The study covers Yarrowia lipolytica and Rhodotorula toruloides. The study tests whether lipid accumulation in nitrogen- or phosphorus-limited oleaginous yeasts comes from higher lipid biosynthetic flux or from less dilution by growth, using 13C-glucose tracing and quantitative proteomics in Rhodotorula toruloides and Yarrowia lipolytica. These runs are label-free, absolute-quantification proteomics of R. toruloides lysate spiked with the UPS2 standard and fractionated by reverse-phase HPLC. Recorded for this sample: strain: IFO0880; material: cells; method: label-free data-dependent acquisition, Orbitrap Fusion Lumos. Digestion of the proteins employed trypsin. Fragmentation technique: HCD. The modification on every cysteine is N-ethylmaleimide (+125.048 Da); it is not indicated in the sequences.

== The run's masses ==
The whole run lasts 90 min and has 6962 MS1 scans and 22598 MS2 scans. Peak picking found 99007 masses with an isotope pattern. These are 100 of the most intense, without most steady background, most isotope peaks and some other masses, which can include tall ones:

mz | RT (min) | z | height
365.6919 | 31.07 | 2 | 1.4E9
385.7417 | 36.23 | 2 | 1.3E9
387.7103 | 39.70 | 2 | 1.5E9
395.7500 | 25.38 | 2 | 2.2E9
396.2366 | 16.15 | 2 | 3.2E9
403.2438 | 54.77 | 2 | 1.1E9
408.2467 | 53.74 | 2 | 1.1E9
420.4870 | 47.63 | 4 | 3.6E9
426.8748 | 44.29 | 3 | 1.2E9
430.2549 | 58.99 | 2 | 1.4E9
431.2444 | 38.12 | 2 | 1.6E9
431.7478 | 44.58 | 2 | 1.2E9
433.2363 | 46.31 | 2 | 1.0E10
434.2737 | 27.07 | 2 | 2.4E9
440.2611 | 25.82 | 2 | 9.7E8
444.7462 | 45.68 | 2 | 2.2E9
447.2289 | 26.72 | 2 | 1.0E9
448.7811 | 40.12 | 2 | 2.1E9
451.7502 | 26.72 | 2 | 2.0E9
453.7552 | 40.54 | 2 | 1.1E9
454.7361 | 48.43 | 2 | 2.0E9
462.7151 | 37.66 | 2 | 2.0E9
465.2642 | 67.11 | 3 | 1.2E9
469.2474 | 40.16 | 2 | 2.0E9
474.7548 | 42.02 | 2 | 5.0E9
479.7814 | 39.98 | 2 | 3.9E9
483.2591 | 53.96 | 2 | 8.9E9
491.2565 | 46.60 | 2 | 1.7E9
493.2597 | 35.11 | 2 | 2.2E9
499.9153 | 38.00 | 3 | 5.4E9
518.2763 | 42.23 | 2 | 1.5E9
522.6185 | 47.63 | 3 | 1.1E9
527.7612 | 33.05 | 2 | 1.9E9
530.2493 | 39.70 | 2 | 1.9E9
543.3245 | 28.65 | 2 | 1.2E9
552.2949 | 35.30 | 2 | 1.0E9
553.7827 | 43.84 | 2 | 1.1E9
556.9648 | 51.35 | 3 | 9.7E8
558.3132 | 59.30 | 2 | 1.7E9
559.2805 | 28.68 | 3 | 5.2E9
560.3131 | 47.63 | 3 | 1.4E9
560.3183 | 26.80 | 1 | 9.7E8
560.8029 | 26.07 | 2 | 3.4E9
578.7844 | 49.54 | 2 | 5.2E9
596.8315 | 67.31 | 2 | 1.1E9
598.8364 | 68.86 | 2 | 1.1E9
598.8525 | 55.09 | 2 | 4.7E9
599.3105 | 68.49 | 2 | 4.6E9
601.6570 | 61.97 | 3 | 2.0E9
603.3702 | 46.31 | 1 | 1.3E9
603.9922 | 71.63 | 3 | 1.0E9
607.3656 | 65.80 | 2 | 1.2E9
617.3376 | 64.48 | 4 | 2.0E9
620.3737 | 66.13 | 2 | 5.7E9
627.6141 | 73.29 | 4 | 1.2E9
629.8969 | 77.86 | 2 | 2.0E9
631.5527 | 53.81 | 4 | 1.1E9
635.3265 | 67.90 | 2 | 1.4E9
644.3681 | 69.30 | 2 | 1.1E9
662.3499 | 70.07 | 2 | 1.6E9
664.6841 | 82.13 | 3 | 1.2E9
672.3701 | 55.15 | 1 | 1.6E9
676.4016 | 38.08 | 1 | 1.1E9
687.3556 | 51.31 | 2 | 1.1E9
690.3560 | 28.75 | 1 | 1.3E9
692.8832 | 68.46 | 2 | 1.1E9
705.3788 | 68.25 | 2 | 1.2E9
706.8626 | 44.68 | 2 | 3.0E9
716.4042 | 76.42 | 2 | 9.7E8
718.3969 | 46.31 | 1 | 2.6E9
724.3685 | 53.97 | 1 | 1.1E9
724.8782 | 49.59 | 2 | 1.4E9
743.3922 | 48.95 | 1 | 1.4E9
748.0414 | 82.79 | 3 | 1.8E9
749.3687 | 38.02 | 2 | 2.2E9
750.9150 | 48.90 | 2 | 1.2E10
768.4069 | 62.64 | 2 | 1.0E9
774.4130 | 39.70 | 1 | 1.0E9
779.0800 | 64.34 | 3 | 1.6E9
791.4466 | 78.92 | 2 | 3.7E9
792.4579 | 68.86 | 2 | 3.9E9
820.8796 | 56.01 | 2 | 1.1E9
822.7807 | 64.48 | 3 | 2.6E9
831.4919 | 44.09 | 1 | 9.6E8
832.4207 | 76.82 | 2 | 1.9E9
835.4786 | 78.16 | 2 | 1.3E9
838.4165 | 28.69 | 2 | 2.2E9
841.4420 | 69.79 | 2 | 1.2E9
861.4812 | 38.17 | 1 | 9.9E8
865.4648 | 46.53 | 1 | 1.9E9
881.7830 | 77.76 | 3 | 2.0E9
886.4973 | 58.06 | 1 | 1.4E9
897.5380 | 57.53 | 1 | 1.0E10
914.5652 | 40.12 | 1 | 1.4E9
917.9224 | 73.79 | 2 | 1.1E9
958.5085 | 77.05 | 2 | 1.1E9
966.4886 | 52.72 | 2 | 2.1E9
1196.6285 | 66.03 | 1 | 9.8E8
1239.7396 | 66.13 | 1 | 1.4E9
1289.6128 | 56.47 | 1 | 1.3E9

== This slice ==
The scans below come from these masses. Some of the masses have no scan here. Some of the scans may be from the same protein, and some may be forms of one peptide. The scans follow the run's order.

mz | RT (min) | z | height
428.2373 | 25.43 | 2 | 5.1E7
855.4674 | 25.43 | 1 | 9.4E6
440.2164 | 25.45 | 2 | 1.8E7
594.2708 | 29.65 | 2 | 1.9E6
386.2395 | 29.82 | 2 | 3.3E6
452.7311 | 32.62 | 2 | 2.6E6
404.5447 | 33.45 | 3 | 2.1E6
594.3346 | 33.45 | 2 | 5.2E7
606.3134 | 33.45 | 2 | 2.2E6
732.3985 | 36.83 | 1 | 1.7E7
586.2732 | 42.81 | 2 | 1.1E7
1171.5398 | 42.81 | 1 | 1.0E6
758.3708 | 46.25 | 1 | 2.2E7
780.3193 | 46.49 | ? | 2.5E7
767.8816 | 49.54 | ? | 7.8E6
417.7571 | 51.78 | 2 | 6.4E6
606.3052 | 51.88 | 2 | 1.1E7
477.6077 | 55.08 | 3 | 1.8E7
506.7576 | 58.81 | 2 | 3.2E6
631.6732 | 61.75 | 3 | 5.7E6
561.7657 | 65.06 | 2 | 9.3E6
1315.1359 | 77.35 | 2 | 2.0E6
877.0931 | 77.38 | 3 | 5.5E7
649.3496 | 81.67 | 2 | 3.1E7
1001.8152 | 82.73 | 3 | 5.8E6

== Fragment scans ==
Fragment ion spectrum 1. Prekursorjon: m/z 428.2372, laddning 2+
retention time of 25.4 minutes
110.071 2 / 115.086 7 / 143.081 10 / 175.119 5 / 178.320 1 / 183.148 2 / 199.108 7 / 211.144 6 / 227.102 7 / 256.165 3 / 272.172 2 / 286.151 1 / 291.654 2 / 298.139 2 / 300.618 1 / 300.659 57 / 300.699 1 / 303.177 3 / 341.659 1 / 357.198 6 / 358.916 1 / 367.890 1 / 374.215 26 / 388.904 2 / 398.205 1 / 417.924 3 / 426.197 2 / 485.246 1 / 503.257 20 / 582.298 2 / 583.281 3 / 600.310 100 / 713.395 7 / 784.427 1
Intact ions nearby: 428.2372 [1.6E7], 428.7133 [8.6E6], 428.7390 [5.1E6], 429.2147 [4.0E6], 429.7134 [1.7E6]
Likeliest peptide: AALPEAGAR
Confidence: 0.99
Also possible: none found
From: VLRF1 domain-containing protein (FGENESH: predicted gene_16.80, A0A0K3CQB2)
Assigned peaks: y1+ +R 175.119 | y3+ +GA 303.177 | y4+ +A 374.215 | y5+ +E 503.257 | y6+ +P 600.310 | y6++ 300.659 | y7+ +L 713.395 | y7++ 357.198 | y8+ +A 784.427 | b2+ +AA 143.081 | b3+ +L 256.165 | y3-NH3+ 286.151 | y5-H2O+ 485.246 | y6-H2O+ 582.298 | y6-NH3+ 583.281 | y6-H2O++ 291.654 | a2+ 115.086 | int(LP-CO) 183.148 | int(PE-CO) 199.108 | int(LP) 211.144 | int(PE) 227.102 | int(PEA) 298.139 | int(PEAGA) 426.197

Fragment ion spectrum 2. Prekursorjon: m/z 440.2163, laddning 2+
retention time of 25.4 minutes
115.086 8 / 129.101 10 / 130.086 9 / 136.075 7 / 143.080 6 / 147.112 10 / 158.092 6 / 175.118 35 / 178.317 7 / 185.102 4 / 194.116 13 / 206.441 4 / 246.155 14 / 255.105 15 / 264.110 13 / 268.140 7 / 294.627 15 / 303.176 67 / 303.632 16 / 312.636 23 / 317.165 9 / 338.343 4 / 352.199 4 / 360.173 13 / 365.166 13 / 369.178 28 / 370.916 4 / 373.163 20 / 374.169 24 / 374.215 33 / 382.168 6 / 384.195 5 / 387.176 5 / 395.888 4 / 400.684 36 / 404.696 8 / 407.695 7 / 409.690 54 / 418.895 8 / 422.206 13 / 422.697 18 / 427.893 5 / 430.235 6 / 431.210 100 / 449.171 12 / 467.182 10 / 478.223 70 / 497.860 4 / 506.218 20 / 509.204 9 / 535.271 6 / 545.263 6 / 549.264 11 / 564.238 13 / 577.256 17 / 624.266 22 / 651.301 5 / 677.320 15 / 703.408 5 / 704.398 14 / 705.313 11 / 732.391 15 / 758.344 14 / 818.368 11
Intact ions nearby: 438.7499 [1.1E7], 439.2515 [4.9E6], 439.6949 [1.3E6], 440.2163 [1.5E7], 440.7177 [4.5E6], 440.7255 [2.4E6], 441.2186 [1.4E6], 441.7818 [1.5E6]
Against scan 1, this peptide measures about 23.96 Da heavier. Recurring here: that scan's b2+, y1+, y3+ and y4+. Shifted by that mass, divided by the ion's charge: scan 1's y6+ to 624.266, y6++ to 312.636, y7++ to 369.178.
Likeliest peptide: AALPEAGAR with an aluminium ion in place of three protons (+23.958 Da); the site is not settled
Confidence: 0.90
Also possible: none found
From: VLRF1 domain-containing protein (FGENESH: predicted gene_16.80, A0A0K3CQB2)
Assigned peaks: y1+ +R 175.118 | y2+ +A 246.155 | y3+ +G 303.176 | y4+ +A 374.215 | y5++ +E[Cation:Al] 264.110 | y6+ +P 624.266 | y6++ 312.636 | y7++ +L 369.178 | y8++ +A 404.696 | b2+ +AA 143.080 | b5+ +LPE[Cation:Al] 506.218 | b6+ +A 577.256 | b8+ +GA 705.313 | y1-NH3+ 158.092 | y5-H2O+ 509.204 | y5-H2O++ 255.105 | y6-H2O++ 303.632 | y7-H2O++ 360.173 | a2+ 115.086 | a5+ 478.223 | a8+ 677.320 | prec-H2O++ 431.210

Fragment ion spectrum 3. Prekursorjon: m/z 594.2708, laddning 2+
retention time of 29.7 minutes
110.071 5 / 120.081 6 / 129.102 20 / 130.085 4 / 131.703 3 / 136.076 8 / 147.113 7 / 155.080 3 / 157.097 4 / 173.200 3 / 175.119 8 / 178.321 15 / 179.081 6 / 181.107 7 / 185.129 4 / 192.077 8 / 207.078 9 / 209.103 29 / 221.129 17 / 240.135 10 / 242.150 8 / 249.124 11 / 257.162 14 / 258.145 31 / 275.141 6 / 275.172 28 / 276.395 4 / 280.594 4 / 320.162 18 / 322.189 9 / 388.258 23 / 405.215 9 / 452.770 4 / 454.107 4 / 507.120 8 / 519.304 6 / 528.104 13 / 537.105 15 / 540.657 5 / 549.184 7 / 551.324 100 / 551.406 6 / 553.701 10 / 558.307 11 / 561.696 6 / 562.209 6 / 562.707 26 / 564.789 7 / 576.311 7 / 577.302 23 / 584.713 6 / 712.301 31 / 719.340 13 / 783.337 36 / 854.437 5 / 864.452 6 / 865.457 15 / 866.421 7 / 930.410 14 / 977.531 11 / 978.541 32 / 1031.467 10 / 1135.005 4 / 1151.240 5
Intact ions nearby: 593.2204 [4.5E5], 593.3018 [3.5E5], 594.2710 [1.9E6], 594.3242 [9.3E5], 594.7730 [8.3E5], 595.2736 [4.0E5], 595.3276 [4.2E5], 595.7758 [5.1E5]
Likeliest peptide: GVTFASEM[Oxidation]SSR
Confidence: 0.99
Also possible: none found
From: RHTO0S17e01288g1_1 (RHTO0S_17e01288g, A0A061BG38)
Assigned peaks: y1+ +R 175.119 | y6+ 712.301 | y7+ +A 783.337 | y8+ +F 930.410 | y9+ +T 1031.467 | b2+ +GV 157.097 | b3+ +T 258.145 | b4+ +F 405.215 | y7-CH4SO+ 719.340 | b3-H2O+ 240.135 | a2+ 129.102 | int(TFA) 320.162 | imm F 120.081

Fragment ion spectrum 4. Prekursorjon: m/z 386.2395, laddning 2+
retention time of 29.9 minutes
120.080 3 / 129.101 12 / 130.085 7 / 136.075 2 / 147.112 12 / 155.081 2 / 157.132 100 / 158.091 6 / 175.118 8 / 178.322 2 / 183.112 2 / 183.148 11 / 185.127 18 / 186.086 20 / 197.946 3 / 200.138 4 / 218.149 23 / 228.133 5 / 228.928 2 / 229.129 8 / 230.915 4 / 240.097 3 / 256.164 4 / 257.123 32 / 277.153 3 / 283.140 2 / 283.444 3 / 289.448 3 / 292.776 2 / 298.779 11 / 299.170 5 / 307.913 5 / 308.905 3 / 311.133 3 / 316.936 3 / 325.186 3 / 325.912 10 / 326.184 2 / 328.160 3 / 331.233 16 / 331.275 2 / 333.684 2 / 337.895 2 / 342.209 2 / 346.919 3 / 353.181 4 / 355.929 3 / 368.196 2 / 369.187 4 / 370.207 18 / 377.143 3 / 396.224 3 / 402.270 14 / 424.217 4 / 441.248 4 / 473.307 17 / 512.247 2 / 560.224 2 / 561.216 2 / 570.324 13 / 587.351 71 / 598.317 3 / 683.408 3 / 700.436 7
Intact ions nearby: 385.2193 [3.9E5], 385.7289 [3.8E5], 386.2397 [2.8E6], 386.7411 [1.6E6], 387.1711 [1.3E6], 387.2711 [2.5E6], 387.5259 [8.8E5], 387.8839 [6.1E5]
Likeliest peptide: ALNAALAK
Confidence: 0.99
Also possible: none found
From: Putative Ser/Thr protein kinase (FGENESH: predicted gene_1.661, A0A0K3C8K2)
Assigned peaks: y1+ +K 147.112 | y2+ +A 218.149 | y3+ +L 331.233 | y4+ +A 402.270 | y5+ +A 473.307 | y6+ +N 587.351 | y7+ +L 700.436 | b2+ +AL 185.127 | b3+ +N 299.170 | b4+ +A 370.207 | b5+ +A 441.248 | y1-H2O+ 129.101 | y1-NH3+ 130.085 | y2-H2O+ 200.138 | y6-NH3+ 570.324 | y7-NH3+ 683.408 | y7-NH3++ 342.209 | b4-NH3+ 353.181 | b5-NH3+ 424.217 | a2+ 157.132 | int(NA-CO) 158.091 | int(NA) 186.086 | int(LN) 228.133 | int(AAL) 256.164 | int(NAA) 257.123

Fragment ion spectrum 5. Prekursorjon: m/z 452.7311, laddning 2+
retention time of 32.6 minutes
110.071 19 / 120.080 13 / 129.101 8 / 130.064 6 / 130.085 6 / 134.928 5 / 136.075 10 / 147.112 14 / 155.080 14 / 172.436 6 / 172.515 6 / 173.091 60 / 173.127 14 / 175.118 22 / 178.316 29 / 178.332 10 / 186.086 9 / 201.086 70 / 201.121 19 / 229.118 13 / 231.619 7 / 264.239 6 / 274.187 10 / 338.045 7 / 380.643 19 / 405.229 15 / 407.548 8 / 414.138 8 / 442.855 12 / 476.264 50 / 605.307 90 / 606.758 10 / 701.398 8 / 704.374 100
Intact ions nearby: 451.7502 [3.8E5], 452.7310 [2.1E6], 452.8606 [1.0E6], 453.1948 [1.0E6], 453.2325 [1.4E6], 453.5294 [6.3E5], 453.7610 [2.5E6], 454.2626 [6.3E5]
Likeliest peptide: AEVEAMVR
Confidence: 0.98
Also possible: none found
From: Transcription and mRNA export factor SUS1 (FGENESH: predicted gene_2.332, A0A061AFY5)
Assigned peaks: y1+ +R 175.118 | y2+ +V 274.187 | y3+ +M 405.229 | y4+ +A 476.264 | y5+ +E 605.307 | y6+ +V 704.374 | b2+ +AE 201.086 | a2+ 173.091 | int(EV-CO) 201.121 | int(EV) 229.118

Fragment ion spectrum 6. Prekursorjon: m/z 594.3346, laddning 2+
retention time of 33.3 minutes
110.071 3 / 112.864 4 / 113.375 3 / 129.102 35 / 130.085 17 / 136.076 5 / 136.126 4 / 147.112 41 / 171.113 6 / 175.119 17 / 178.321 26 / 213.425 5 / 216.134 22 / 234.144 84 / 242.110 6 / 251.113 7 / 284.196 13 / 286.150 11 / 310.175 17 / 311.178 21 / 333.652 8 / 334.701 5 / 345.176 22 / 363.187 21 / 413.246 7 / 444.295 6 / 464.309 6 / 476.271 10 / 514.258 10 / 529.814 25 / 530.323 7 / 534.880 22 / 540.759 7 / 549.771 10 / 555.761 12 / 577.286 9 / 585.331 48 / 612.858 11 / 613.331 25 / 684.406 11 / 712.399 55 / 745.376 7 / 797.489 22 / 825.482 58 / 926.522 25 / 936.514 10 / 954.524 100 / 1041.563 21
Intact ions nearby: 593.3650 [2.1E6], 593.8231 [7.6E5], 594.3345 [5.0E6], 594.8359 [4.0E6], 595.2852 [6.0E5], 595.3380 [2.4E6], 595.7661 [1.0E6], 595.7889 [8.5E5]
Likeliest peptide: EREVVVLESK
Confidence: 0.99
Also possible: none found
From: VLRF1 domain-containing protein (FGENESH: predicted gene_16.80, A0A0K3CQB2)
Assigned peaks: y1+ +K 147.112 | y2+ +S 234.144 | y3+ +E 363.187 | y4+ +L 476.271 | y9++ 529.814 | b2+ +ER 286.150 | b4+ +EV 514.258 | b5+ +V 613.331 | b6+ +V 712.399 | b7+ +L 825.482 | b7++ 413.246 | b8+ +E 954.524 | b9+ +S 1041.563 | y1-H2O+ 129.102 | y1-NH3+ 130.085 | y2-H2O+ 216.134 | y3-H2O+ 345.176 | b8-H2O+ 936.514 | a6+ 684.406 | a7+ 797.489 | prec-H2O++ 585.331

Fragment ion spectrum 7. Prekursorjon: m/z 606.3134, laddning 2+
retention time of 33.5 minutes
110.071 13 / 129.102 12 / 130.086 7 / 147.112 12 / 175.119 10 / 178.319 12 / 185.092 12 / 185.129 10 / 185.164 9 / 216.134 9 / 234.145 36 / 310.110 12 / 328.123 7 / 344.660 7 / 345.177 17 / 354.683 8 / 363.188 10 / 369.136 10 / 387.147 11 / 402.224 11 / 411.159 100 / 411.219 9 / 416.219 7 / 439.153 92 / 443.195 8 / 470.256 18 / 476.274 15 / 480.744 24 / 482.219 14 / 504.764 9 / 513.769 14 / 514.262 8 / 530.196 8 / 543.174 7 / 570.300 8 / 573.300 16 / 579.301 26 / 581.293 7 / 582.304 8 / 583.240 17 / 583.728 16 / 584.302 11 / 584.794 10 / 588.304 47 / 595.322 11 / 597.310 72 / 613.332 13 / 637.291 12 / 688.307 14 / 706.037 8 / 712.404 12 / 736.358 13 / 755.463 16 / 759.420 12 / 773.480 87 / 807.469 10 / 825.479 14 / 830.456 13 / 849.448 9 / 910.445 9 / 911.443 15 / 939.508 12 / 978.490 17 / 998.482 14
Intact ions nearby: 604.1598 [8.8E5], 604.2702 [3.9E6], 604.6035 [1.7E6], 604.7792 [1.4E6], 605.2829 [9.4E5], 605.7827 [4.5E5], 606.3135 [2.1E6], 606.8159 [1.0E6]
Compared with scan 6, the neutral mass is about 23.96 Da heavier. Recurring here: scan 6's y1+, y2+, y3+ and y4+. Moved by the same mass: scan 6's b2+ to 310.110, b5+ to 637.291, b6+ to 736.358, b7+ to 849.448, b8+ to 978.490.
Likeliest peptide: EREVVVLESK with an aluminium ion in place of three protons (+23.958 Da) (unlocalised)
Confidence: 0.90
Also possible: none found
From: VLRF1 domain-containing protein (FGENESH: predicted gene_16.80, A0A0K3CQB2)
Assigned peaks: y1+ +K 147.112 | y2+ +S 234.145 | y3+ +E 363.188 | y4+ +L 476.274 | y7+ +VVV 773.480 | b2+ +E[Cation:Al]R 310.110 | b3+ +E 439.153 | b5+ +VV 637.291 | b6+ +V 736.358 | b7+ +L 849.448 | b8+ +E 978.490 | y1-H2O+ 129.102 | y1-NH3+ 130.086 | y2-H2O+ 216.134 | y3-H2O+ 345.177 | y7-H2O+ 755.463 | b7-H2O++ 416.219 | b8-H2O++ 480.744 | a3+ 411.159 | prec-H2O++ 597.310

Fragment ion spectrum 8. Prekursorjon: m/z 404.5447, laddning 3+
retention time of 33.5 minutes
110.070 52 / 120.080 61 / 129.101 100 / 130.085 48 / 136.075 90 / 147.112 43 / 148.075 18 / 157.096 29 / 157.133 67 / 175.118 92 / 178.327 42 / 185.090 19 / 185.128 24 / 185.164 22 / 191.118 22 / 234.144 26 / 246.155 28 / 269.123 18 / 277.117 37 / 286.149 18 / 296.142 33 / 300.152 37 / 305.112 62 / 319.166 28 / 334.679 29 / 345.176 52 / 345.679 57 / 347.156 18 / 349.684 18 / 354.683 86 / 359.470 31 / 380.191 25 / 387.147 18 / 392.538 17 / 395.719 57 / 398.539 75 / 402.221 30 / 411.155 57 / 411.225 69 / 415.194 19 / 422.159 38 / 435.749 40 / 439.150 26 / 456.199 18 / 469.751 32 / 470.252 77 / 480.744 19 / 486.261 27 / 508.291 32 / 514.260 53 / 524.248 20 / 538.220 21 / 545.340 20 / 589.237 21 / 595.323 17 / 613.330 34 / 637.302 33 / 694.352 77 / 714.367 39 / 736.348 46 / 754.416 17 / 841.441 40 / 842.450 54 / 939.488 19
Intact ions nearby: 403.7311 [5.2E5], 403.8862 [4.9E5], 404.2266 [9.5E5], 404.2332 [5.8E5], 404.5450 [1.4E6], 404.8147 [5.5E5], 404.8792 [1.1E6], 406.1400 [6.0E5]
Against scan 6, the neutral mass is about 23.96 Da heavier. The peaks in common include scan 6's b2+, b4+, b5+, y1+ and y2+. Shifted by that mass: scan 6's y3+ to 387.147.
Likeliest peptide: EREVVVLESK plus an aluminium ion in place of three protons (+23.958 Da), site not determined
Confidence: 0.90
Also possible: none found
From: VLRF1 domain-containing protein (FGENESH: predicted gene_16.80, A0A0K3CQB2)
Assigned peaks: y1+ +K 147.112 | y2+ +S 234.144 | y3+ +E[Cation:Al] 387.147 | y5++ +VL 300.152 | y6++ +V 349.684 | b2+ +ER 286.149 | b3+ +E 415.194 | b4+ +V 514.260 | b5+ +V 613.330 | y1-H2O+ 129.101 | y1-NH3+ 130.085 | b2-NH3+ 269.123 | b5-H2O+ 595.323 | b8-H2O++ 480.744 | b9-H2O++ 524.248 | prec-H2O+++ 398.539

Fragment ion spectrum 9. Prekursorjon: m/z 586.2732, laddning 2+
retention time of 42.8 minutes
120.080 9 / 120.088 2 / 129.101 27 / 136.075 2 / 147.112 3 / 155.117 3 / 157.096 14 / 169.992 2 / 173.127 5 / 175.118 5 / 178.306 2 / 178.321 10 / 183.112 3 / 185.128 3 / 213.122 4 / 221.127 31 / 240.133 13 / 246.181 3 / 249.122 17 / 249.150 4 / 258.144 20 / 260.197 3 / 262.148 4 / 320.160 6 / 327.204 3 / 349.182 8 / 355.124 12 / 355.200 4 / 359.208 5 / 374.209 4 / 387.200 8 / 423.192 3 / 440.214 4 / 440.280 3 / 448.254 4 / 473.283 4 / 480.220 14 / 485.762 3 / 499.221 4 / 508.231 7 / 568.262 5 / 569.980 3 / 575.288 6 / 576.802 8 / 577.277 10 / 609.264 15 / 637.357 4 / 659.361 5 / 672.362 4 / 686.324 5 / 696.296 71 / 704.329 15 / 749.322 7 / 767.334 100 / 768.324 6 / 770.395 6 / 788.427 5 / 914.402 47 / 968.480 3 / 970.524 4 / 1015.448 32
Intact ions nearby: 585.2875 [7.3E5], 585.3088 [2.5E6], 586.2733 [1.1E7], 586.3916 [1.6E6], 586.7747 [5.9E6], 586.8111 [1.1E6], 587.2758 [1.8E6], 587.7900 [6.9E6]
Relative to scan 3, the neutral mass is about 16.00 Da lighter. The peaks in common include that scan's b2+, b3+ and y1+. Shifted by that mass: scan 3's y6+ to 696.296, y7+ to 767.334, y8+ to 914.402.
Likeliest peptide: GVTFASEMSSR
Confidence: 0.99
Also possible: none found
From: RHTO0S17e01288g1_1 (RHTO0S_17e01288g, A0A061BG38)
Assigned peaks: y1+ +R 175.118 | y2+ +S 262.148 | y3+ +S 349.182 | y4+ +M 480.220 | y5+ +E 609.264 | y6+ +S 696.296 | y7+ +A 767.334 | y8+ +F 914.402 | y9+ +T 1015.448 | y9++ 508.231 | b2+ +GV 157.096 | b3+ +T 258.144 | y7-H2O+ 749.322 | y9-H2O++ 499.221 | b3-H2O+ 240.133 | b4-H2O+ 387.200 | a2+ 129.101 | int(TF-CO) 221.127 | int(TF) 249.122 | int(TFA) 320.160 | imm F 120.080

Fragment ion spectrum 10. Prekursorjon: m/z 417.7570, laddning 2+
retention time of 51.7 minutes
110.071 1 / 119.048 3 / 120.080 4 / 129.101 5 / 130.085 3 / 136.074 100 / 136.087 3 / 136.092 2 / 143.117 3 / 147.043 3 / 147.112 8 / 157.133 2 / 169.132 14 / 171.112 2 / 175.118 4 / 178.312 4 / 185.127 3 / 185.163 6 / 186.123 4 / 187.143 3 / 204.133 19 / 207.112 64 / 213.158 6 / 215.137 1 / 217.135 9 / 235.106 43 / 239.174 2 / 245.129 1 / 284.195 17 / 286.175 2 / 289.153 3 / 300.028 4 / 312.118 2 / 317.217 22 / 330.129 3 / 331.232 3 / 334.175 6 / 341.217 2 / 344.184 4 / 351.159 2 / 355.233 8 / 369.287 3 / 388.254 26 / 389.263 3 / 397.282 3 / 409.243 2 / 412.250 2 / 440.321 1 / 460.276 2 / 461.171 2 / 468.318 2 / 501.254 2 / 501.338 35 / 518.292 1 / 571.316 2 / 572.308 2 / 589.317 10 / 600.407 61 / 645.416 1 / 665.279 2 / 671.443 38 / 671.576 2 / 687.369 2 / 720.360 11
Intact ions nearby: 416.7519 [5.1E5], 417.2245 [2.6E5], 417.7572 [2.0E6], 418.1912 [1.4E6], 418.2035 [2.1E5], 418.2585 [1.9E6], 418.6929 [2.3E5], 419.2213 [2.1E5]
Likeliest peptide: YAVLALGK
Confidence: 0.50
Also possible: YAVIALGK (prob. 0.50)
The sequence fits with Ile and with Leu.
From: RHTO0S02e08306g1_1 (RHTO0S_02e08306g, A0A061ANI2)
Assigned peaks under the best match: y1+ +K 147.112 | y2+ +G 204.133 | y3+ +L 317.217 | y4+ +A 388.254 | y5+ +L 501.338 | y6+ +V 600.407 | y7+ +A 671.443 | b2+ +YA 235.106 | b3+ +V 334.175 | b5+ +LA 518.292 | y1-H2O+ 129.101 | y1-NH3+ 130.085 | y2-H2O+ 186.123 | a2+ 207.112 | prec-NH3++ 409.243 | int(AV-CO) 143.117 | int(LA-CO) 157.133 | int(AV) 171.112 | int(LA) 185.127 | int(VL-CO) 185.163 | int(VL) 213.158 | int(AVL) 284.195 | int(AVLA) 355.233 | int(VLAL) 397.282 | imm Y 136.074

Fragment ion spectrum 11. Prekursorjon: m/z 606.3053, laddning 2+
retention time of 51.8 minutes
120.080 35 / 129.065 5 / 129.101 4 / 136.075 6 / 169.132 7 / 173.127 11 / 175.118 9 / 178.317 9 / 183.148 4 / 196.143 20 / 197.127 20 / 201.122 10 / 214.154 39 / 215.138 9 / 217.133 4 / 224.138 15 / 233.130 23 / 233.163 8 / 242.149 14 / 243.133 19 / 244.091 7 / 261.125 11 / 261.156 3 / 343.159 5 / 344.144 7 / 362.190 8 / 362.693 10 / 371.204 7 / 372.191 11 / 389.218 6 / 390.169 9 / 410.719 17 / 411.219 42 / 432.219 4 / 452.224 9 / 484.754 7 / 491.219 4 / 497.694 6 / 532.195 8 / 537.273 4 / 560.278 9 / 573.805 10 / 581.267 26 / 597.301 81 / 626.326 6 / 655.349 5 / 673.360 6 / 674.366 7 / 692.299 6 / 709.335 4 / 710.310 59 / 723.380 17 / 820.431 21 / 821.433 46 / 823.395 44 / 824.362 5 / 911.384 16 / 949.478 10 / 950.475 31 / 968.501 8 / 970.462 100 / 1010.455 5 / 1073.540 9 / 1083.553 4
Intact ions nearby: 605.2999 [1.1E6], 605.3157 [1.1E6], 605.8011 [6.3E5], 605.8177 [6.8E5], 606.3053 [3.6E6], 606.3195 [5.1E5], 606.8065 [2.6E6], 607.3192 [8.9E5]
Likeliest peptide: QIFLEENYR
Confidence: 0.99
Also possible: none found
From: DNA 3'-5' helicase (FGENESH: predicted gene_15.198, A0A0K3CUU3)
Assigned peaks: y1+ +R 175.118 | y3+ +NY 452.224 | y4+ +E 581.267 | y5+ +E 710.310 | y6+ +L 823.395 | y7+ +F 970.462 | y8+ +I 1083.553 | b2+ +QI 242.149 | b3+ +F 389.218 | y5-H2O+ 692.299 | b2-H2O+ 224.138 | b3-H2O+ 371.204 | b3-NH3+ 372.191 | a2+ 214.154 | prec-H2O++ 597.301 | int(LE-CO) 215.138 | int(LE) 243.133 | int(EN) 244.091 | imm F 120.080 | imm Y 136.075
Another precursor seems to contribute: M[Oxidation]LEFLQQER, 2+, precursor 605.30. Ions: b2+ 261.125 | b3+ 390.169 | y3+ 432.219 | y4+ 560.278 | y5+ 673.360 | y6+ 820.431 | y7+ 949.478

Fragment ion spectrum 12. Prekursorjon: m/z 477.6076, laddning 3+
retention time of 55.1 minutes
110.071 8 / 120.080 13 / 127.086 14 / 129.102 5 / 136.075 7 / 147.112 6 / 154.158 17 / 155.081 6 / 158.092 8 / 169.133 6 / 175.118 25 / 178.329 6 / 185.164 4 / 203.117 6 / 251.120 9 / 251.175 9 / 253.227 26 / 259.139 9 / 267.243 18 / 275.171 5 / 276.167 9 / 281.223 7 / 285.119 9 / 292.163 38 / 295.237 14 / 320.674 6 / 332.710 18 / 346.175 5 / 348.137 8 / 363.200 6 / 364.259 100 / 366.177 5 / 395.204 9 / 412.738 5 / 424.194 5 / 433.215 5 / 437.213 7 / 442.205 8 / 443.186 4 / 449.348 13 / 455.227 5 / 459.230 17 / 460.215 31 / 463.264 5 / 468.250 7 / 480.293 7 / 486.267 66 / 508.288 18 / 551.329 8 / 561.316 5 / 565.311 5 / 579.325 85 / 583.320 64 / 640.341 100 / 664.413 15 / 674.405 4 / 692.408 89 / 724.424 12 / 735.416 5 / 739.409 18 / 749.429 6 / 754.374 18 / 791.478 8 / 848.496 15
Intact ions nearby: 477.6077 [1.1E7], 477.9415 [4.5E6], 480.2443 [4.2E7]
Likeliest peptide: SGIHLAIVGPPNAGK
Confidence: 0.99
Also possible: none found
From: RHTO0S02e08306g1_1 (RHTO0S_02e08306g, A0A061ANI2)
Assigned peaks: y1+ +K 147.112 | y3+ +AG 275.171 | y5+ +PN 486.267 | y6+ +P 583.320 | y6++ 292.163 | y7+ +G 640.341 | y7++ 320.674 | y8+ +V 739.409 | b4+ 395.204 | b5+ +L 508.288 | b6+ +A 579.325 | b7+ +I 692.408 | b8+ +V 791.478 | b9+ +G 848.496 | y1-H2O+ 129.102 | b6-H2O+ 561.316 | b7-H2O+ 674.405 | a5+ 480.293 | a6+ 551.329 | a7+ 664.413 | int(GP-CO) 127.086 | int(GP) 155.081 | int(GPPN) 366.177 | int(PPNAG) 437.213 | imm H 110.071

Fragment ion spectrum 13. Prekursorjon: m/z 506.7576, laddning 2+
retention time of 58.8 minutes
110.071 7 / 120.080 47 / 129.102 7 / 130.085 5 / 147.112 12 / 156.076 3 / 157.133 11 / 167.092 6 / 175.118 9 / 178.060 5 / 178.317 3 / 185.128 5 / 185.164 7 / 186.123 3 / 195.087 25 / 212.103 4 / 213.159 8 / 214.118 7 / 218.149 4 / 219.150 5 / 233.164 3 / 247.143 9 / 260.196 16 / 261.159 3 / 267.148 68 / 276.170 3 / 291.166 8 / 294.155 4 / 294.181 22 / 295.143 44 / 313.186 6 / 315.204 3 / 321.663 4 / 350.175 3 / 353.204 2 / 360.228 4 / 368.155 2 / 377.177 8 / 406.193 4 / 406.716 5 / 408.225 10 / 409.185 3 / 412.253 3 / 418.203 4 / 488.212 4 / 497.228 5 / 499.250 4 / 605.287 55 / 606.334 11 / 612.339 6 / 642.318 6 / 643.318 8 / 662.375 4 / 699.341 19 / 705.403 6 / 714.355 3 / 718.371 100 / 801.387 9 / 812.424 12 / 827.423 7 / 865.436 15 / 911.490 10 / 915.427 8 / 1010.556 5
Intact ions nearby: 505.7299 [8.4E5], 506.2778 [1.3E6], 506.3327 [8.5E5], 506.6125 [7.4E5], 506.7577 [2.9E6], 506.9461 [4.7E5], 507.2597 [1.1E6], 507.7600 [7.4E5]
Likeliest peptide: FFLVESDR
Confidence: 0.98
Also possible: none found
From: Glycosyltransferase family 17 protein (AAT19DRAFT_15336, A0A2T0A6Y4)
Assigned peaks: y1+ +R 175.118 | y3+ +SD 377.177 | y5+ +VE 605.287 | y6+ +L 718.371 | y7+ +F 865.436 | b2+ +FF 295.143 | b3+ +L 408.225 | y4-H2O+ 488.212 | a2+ 267.148 | int(LV-CO) 185.164 | int(LV) 213.159 | int(FL-CO) 233.164 | int(FL) 261.159 | int(FLV) 360.228 | imm F 120.080
Another precursor seems to contribute: GHVNVVVIGHVDSGK, 3+, precursor 506.28. Ions: y1+ 147.112 | b2+ 195.087 | y3+ 291.166 | b3+ 294.155 | y4+ 406.193 | b6+ 606.334 | y6+ 642.318 | y7+ 699.341 | b7+ 705.403 | y8+ 812.424 | y9+ 911.490 | y10+ 1010.556

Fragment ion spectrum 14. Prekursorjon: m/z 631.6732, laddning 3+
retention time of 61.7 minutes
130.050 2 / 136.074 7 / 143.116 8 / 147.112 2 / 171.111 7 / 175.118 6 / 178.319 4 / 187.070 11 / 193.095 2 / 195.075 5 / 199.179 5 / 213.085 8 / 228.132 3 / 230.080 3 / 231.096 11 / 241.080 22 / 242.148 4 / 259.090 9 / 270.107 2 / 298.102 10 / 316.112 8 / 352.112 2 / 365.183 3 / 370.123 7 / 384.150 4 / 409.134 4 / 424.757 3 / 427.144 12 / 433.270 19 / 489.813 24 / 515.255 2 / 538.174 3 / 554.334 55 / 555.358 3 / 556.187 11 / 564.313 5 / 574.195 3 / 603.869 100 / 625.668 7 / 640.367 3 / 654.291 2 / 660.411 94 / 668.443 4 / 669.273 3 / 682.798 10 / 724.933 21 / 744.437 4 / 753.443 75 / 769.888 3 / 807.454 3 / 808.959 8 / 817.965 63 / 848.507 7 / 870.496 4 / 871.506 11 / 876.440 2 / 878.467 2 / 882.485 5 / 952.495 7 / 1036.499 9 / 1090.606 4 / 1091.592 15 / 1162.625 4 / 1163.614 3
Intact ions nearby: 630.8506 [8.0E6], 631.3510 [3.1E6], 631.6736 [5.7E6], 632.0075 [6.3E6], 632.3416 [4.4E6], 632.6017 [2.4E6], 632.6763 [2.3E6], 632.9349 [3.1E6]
Likeliest peptide: EEEGEIVELPGRPVLAR
Confidence: 0.99
Also possible: none found
From: Iron permease FTR1 family-domain containing protein (AAT19DRAFT_15845, A0A2T0A4Z5)
Assigned peaks: y1+ +R 175.118 | y5+ 555.358 | y8++ +PGR 433.270 | y9++ +L 489.813 | y10++ +E 554.334 | y11++ +V 603.869 | y12++ +I 660.411 | y13++ +E 724.933 | y14++ +G 753.443 | y15++ +E 817.965 | y16++ +E 882.485 | b2+ +EE 259.090 | b5+ +EGE 574.195 | y8-NH3+ 848.507 | y8-NH3++ 424.757 | y14-H2O++ 744.437 | y15-H2O++ 808.959 | b2-H2O+ 241.080 | b3-H2O+ 370.123 | b4-H2O+ 427.144 | b5-H2O+ 556.187 | b6-H2O+ 669.273 | a2+ 231.096 | prec-H2O+++ 625.668 | int(EG) 187.070 | int(EEG-H2O) 298.102 | int(EEG) 316.112

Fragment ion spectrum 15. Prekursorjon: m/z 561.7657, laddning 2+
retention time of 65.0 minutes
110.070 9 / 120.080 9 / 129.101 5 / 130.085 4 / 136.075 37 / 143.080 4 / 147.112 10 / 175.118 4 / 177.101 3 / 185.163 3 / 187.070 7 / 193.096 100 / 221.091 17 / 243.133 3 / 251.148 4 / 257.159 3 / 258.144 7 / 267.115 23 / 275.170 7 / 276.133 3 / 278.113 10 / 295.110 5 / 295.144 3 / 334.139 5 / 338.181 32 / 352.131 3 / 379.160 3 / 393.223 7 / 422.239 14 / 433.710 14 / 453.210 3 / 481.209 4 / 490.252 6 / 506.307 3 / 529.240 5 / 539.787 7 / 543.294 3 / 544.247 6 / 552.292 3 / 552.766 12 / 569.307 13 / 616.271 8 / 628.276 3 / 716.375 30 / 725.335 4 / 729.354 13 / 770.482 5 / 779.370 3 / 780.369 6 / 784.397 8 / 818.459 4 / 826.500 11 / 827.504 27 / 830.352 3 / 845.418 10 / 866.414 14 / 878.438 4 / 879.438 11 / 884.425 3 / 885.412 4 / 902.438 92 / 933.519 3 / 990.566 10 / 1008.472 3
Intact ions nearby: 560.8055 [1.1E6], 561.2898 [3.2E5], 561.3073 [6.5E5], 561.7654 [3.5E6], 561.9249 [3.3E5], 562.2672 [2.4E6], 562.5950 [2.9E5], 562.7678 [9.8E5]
Likeliest peptide: GYGEFFFQK
Confidence: 0.99
Also possible: none found
From: BY PROTMAP: gi|472583098|gb|EMS20752.1| trans-aconitate 3-methyltransferase [Rhodosporidium toruloides NP11] gi|647397319|emb|CDR40294.1| RHTO0S05e00870g1_1 [Rhodosporidium toruloides] (FGENESH: predicted gene_6.504, A0A0K3CKI3)
Assigned peaks: y1+ +K 147.112 | y2+ +Q 275.170 | y3+ +F 422.239 | y4+ +F 569.307 | y5+ +F 716.375 | y6+ +E 845.418 | y7+ +G 902.438 | b2+ +GY 221.091 | b3+ +G 278.113 | y1-H2O+ 129.101 | y1-NH3+ 130.085 | y2-H2O+ 257.159 | y2-NH3+ 258.144 | y7-H2O+ 884.425 | y7-NH3+ 885.412 | b7-H2O+ 830.352 | a2+ 193.096 | int(GE) 187.070 | int(FQ) 276.133 | int(FF) 295.144 | int(GEF) 334.139 | int(GEFF) 481.209 | imm F 120.080 | imm Y 136.075

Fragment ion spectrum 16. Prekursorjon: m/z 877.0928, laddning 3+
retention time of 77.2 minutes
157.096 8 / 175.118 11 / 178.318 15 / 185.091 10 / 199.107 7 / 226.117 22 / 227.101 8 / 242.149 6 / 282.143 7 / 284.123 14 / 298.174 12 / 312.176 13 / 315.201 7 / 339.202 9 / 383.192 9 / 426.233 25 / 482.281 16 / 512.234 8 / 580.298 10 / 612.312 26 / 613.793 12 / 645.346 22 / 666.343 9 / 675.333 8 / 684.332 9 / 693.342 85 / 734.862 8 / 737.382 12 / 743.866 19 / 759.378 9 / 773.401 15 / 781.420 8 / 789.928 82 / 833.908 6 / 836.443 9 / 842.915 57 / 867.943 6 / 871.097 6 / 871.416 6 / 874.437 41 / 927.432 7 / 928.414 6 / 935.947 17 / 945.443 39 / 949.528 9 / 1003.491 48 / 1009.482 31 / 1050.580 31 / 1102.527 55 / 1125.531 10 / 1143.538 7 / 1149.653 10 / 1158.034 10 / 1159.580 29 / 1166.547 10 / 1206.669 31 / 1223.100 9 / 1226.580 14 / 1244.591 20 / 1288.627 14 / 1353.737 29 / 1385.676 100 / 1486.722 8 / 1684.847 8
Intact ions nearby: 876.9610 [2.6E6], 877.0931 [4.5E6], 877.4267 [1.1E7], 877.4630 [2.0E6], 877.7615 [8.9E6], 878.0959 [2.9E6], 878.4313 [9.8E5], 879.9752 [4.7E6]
Likeliest peptide: SPLQWFDAPTTPEGVETQYGIHR
Confidence: 0.98
Also possible: none found
From: VLRF1 domain-containing protein (FGENESH: predicted gene_16.80, A0A0K3CQB2)
Assigned peaks: y1+ +R 175.118 | y2+ +H 312.176 | y4+ +GI 482.281 | y5+ +Y 645.346 | y6+ +Q 773.401 | y8+ +ET 1003.491 | y10+ +GV 1159.580 | y10++ 580.298 | y11+ +E 1288.627 | y12+ +P 1385.676 | y12++ 693.342 | y13+ +T 1486.722 | y13++ 743.866 | y15++ +PT 842.915 | y17++ +DA 935.947 | y18++ +F 1009.482 | y19++ +W 1102.527 | y20++ +Q 1166.547 | y21++ +L 1223.100 | b2+ +SP 185.091 | b3+ +L 298.174 | b4+ +Q 426.233 | b5+ +W 612.312 | b6+ +F 759.378 | b8+ +DA 945.443 | b10+ +PT 1143.538 | b11+ +T 1244.591 | y12-H2O++ 684.332 | y13-H2O++ 734.862 | y15-H2O++ 833.908 | y20-NH3++ 1158.034 | b8-H2O+ 927.432 | b8-NH3+ 928.414 | b10-H2O+ 1125.531 | b11-H2O+ 1226.580 | a2+ 157.096 | prec-H2O+++ 871.097 | prec-NH3+++ 871.416 | int(PT) 199.107 | int(PE) 227.101 | int(LQ) 242.149 | int(DAP) 284.123 | int(PLQ) 339.202 | int(PEGV) 383.192 | int(PEGVE) 512.234

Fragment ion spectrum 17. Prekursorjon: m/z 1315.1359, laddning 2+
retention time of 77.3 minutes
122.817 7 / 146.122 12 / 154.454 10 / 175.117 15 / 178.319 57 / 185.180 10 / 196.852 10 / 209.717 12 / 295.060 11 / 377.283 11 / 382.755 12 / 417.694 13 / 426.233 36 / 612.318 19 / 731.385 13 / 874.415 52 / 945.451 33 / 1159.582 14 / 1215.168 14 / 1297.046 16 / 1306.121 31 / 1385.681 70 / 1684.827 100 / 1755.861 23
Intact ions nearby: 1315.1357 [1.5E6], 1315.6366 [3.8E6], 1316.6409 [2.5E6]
Same neutral mass as scan 16, in a different charge state and at about the same time. Shared peaks include scan 16's b4+, b5+, b8+, y1+, y10+ and y12+.
Likeliest peptide: SPLQWFDAPTTPEGVETQYGIHR
Confidence: 0.90
Also possible: none found
From: VLRF1 domain-containing protein (FGENESH: predicted gene_16.80, A0A0K3CQB2)
Assigned peaks: y1+ +R 175.117 | y10+ 1159.582 | y12+ +PE 1385.681 | y15+ +PTT 1684.827 | y16+ +A 1755.861 | b4+ 426.233 | b5+ +W 612.318 | b7+ +FD 874.415 | b8+ +A 945.451 | prec-H2O++ 1306.121

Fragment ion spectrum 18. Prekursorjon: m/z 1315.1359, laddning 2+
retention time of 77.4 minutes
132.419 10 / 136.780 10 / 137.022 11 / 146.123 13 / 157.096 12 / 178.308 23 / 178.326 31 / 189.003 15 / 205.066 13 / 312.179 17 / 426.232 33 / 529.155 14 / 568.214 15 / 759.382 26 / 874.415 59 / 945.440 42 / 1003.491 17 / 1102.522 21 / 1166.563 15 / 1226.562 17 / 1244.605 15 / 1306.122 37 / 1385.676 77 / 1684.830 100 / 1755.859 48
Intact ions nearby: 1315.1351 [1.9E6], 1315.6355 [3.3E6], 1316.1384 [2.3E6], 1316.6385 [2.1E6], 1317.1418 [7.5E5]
The same precursor as scan 17 and at about the same time. The peaks in common include scan 17's b4+, b7+, b8+, y12+, y15+ and y16+.
Likeliest peptide: SPLQWFDAPTTPEGVETQYGIHR
Confidence: 0.90
Also possible: none found
From: VLRF1 domain-containing protein (FGENESH: predicted gene_16.80, A0A0K3CQB2)
Assigned peaks: y2+ +HR 312.179 | y8+ 1003.491 | y12+ 1385.676 | y15+ +PTT 1684.830 | y16+ +A 1755.859 | y19++ +WFD 1102.522 | y20++ +Q 1166.563 | b4+ 426.232 | b6+ +WF 759.382 | b7+ +D 874.415 | b8+ +A 945.440 | b11+ +PTT 1244.605 | b11-H2O+ 1226.562 | a2+ 157.096 | prec-H2O++ 1306.122

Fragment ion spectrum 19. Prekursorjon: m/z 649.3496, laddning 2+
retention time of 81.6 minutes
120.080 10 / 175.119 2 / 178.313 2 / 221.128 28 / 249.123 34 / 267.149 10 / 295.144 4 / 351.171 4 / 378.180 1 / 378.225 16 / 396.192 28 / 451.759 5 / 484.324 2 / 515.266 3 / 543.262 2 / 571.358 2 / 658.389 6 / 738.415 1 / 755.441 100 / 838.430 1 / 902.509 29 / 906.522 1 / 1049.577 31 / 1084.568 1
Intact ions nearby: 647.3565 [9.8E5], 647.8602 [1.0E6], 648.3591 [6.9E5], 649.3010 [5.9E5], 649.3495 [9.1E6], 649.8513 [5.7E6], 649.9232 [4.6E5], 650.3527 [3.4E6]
Likeliest peptide: TFFFPSSPLVR
Confidence: 0.99
Also possible: none found
From: VLRF1 domain-containing protein (FGENESH: predicted gene_16.80, A0A0K3CQB2)
Assigned peaks: y1+ +R 175.119 | y4+ +PLV 484.324 | y5+ +S 571.358 | y6+ +S 658.389 | y7+ +P 755.441 | y7++ 378.225 | y8+ +F 902.509 | y8++ 451.759 | y9+ +F 1049.577 | b2+ +TF 249.123 | b3+ +F 396.192 | b4+ +F 543.262 | y7-NH3+ 738.415 | b3-H2O+ 378.180 | a2+ 221.128 | a4+ 515.266 | int(FF-CO) 267.149 | int(FF) 295.144 | imm F 120.080

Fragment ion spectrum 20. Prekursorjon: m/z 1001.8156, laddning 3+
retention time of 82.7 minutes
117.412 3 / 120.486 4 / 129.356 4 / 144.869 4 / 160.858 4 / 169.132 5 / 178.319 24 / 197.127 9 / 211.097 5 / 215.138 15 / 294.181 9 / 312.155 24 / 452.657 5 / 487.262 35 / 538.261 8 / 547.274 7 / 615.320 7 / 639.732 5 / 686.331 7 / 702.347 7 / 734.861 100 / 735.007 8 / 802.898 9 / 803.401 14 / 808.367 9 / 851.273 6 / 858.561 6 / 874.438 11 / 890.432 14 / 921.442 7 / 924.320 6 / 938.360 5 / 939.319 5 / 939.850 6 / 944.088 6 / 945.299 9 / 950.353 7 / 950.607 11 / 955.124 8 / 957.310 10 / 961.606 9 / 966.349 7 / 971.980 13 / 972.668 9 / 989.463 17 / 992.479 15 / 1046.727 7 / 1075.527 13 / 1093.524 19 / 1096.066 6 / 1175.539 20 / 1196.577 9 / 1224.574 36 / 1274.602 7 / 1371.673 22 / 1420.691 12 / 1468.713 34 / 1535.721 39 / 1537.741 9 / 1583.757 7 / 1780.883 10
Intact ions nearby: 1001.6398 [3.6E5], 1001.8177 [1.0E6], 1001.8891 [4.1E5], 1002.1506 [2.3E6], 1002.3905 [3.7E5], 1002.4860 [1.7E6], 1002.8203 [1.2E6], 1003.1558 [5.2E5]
Likeliest peptide: RMIDEYLATMPVDPPVWDATSQPAGSR
Confidence: 0.99
Also possible: none found
From: DNA 3'-5' helicase (FGENESH: predicted gene_15.198, A0A0K3CUU3)
Assigned peaks: y5+ 487.262 | y6+ +Q 615.320 | y7+ +S 702.347 | y8+ +T 803.401 | y9+ +A 874.438 | y10+ +D 989.463 | y11+ +W 1175.539 | y12+ +V 1274.602 | y13+ +P 1371.673 | y13++ 686.331 | y14+ +P 1468.713 | y14++ 734.861 | y15+ +D 1583.757 | y17++ +PV 890.432 | b6+ 808.367 | b7+ +L 921.442 | b8+ +A 992.479 | b9+ +T 1093.524 | b9++ 547.274 | b10+ +M 1224.574 | b12+ +PV 1420.691 | b13+ +D 1535.721 | b9-H2O+ 1075.527 | b9-H2O++ 538.261 | a10+ 1196.577 | int(PV-CO) 169.132 | int(PV) 197.127 | int(PPV) 294.181 | int(PVD) 312.155

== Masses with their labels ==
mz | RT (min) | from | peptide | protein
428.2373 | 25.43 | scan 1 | AALPEAGAR | VLRF1 domain-containing protein (A0A0K3CQB2)
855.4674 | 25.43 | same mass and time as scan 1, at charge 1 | AALPEAGAR | VLRF1 domain-containing protein (A0A0K3CQB2)
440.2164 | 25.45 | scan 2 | AALPEAGAR with an aluminium ion in place of three protons (+23.958 Da); the site is not settled | VLRF1 domain-containing protein (A0A0K3CQB2)
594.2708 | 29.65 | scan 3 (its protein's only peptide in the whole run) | GVTFASEM[Oxidation]SSR | RHTO0S17e01288g1_1 (A0A061BG38) (rests on one peptide)
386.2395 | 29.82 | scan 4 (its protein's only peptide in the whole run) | ALNAALAK | Putative Ser/Thr protein kinase (A0A0K3C8K2) (rests on one peptide)
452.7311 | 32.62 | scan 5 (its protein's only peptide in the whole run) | AEVEAMVR | Transcription and mRNA export factor SUS1 (A0A061AFY5) (rests on one peptide)
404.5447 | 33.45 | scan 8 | EREVVVLESK, carrying an aluminium ion in place of three protons (+23.958 Da) at an undetermined site | VLRF1 domain-containing protein (A0A0K3CQB2)
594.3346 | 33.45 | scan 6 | EREVVVLESK | VLRF1 domain-containing protein (A0A0K3CQB2)
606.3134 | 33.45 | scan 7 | EREVVVLESK + an aluminium ion in place of three protons (+23.958 Da) (site open) | VLRF1 domain-containing protein (A0A0K3CQB2)
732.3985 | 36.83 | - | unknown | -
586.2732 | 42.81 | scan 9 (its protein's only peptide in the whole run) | GVTFASEMSSR | RHTO0S17e01288g1_1 (A0A061BG38) (rests on one peptide)
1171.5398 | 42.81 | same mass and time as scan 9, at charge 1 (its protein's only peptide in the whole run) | GVTFASEMSSR | RHTO0S17e01288g1_1 (A0A061BG38) (rests on one peptide)
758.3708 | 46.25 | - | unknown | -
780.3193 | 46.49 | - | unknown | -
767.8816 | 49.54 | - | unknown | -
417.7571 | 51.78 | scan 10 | YAVLALGK (I or L uncertain) | RHTO0S02e08306g1_1 (A0A061ANI2)
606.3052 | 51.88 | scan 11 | QIFLEENYR | DNA 3'-5' helicase (A0A0K3CUU3)
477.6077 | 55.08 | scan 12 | SGIHLAIVGPPNAGK | RHTO0S02e08306g1_1 (A0A061ANI2)
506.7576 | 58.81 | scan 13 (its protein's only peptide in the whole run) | FFLVESDR | Glycosyltransferase family 17 protein (A0A2T0A6Y4) (rests on one peptide)
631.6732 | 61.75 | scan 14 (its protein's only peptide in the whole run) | EEEGEIVELPGRPVLAR | Iron permease FTR1 family-domain containing protein (A0A2T0A4Z5) (rests on one peptide)
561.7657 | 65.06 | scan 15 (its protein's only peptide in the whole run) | GYGEFFFQK | BY PROTMAP: gi|472583098|gb|EMS20752.1| trans-aconitate 3-methyltransferase [Rhodosporidium toruloides NP11] gi|647397319|emb|CDR40294.1| RHTO0S05e00870g1_1 [Rhodosporidium toruloides] (A0A0K3CKI3) (rests on one peptide)
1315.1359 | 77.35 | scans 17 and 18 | SPLQWFDAPTTPEGVETQYGIHR | VLRF1 domain-containing protein (A0A0K3CQB2)
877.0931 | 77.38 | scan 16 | SPLQWFDAPTTPEGVETQYGIHR | VLRF1 domain-containing protein (A0A0K3CQB2)
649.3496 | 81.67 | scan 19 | TFFFPSSPLVR | VLRF1 domain-containing protein (A0A0K3CQB2)
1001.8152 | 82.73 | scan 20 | RMIDEYLATMPVDPPVWDATSQPAGSR | DNA 3'-5' helicase (A0A0K3CUU3)

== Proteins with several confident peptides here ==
- Scans 1, 2, 6, 7, 8, 16, 17, 18 and 19: 4 peptides of VLRF1 domain-containing protein (FGENESH: predicted gene_16.80, A0A0K3CQB2). These scans cover residues 180-211, 281-290 and 362-372 of its 694 residues.
- Scans 10 and 12: 2 peptides of RHTO0S02e08306g1_1 (RHTO0S_02e08306g, A0A061ANI2). These scans cover residues 264-278 and 494-501 of its 523 residues.
- Scans 11 and 20: 2 peptides of DNA 3'-5' helicase (FGENESH: predicted gene_15.198, A0A0K3CUU3). These scans cover residues 353-361 and 826-852 of its 1428 residues.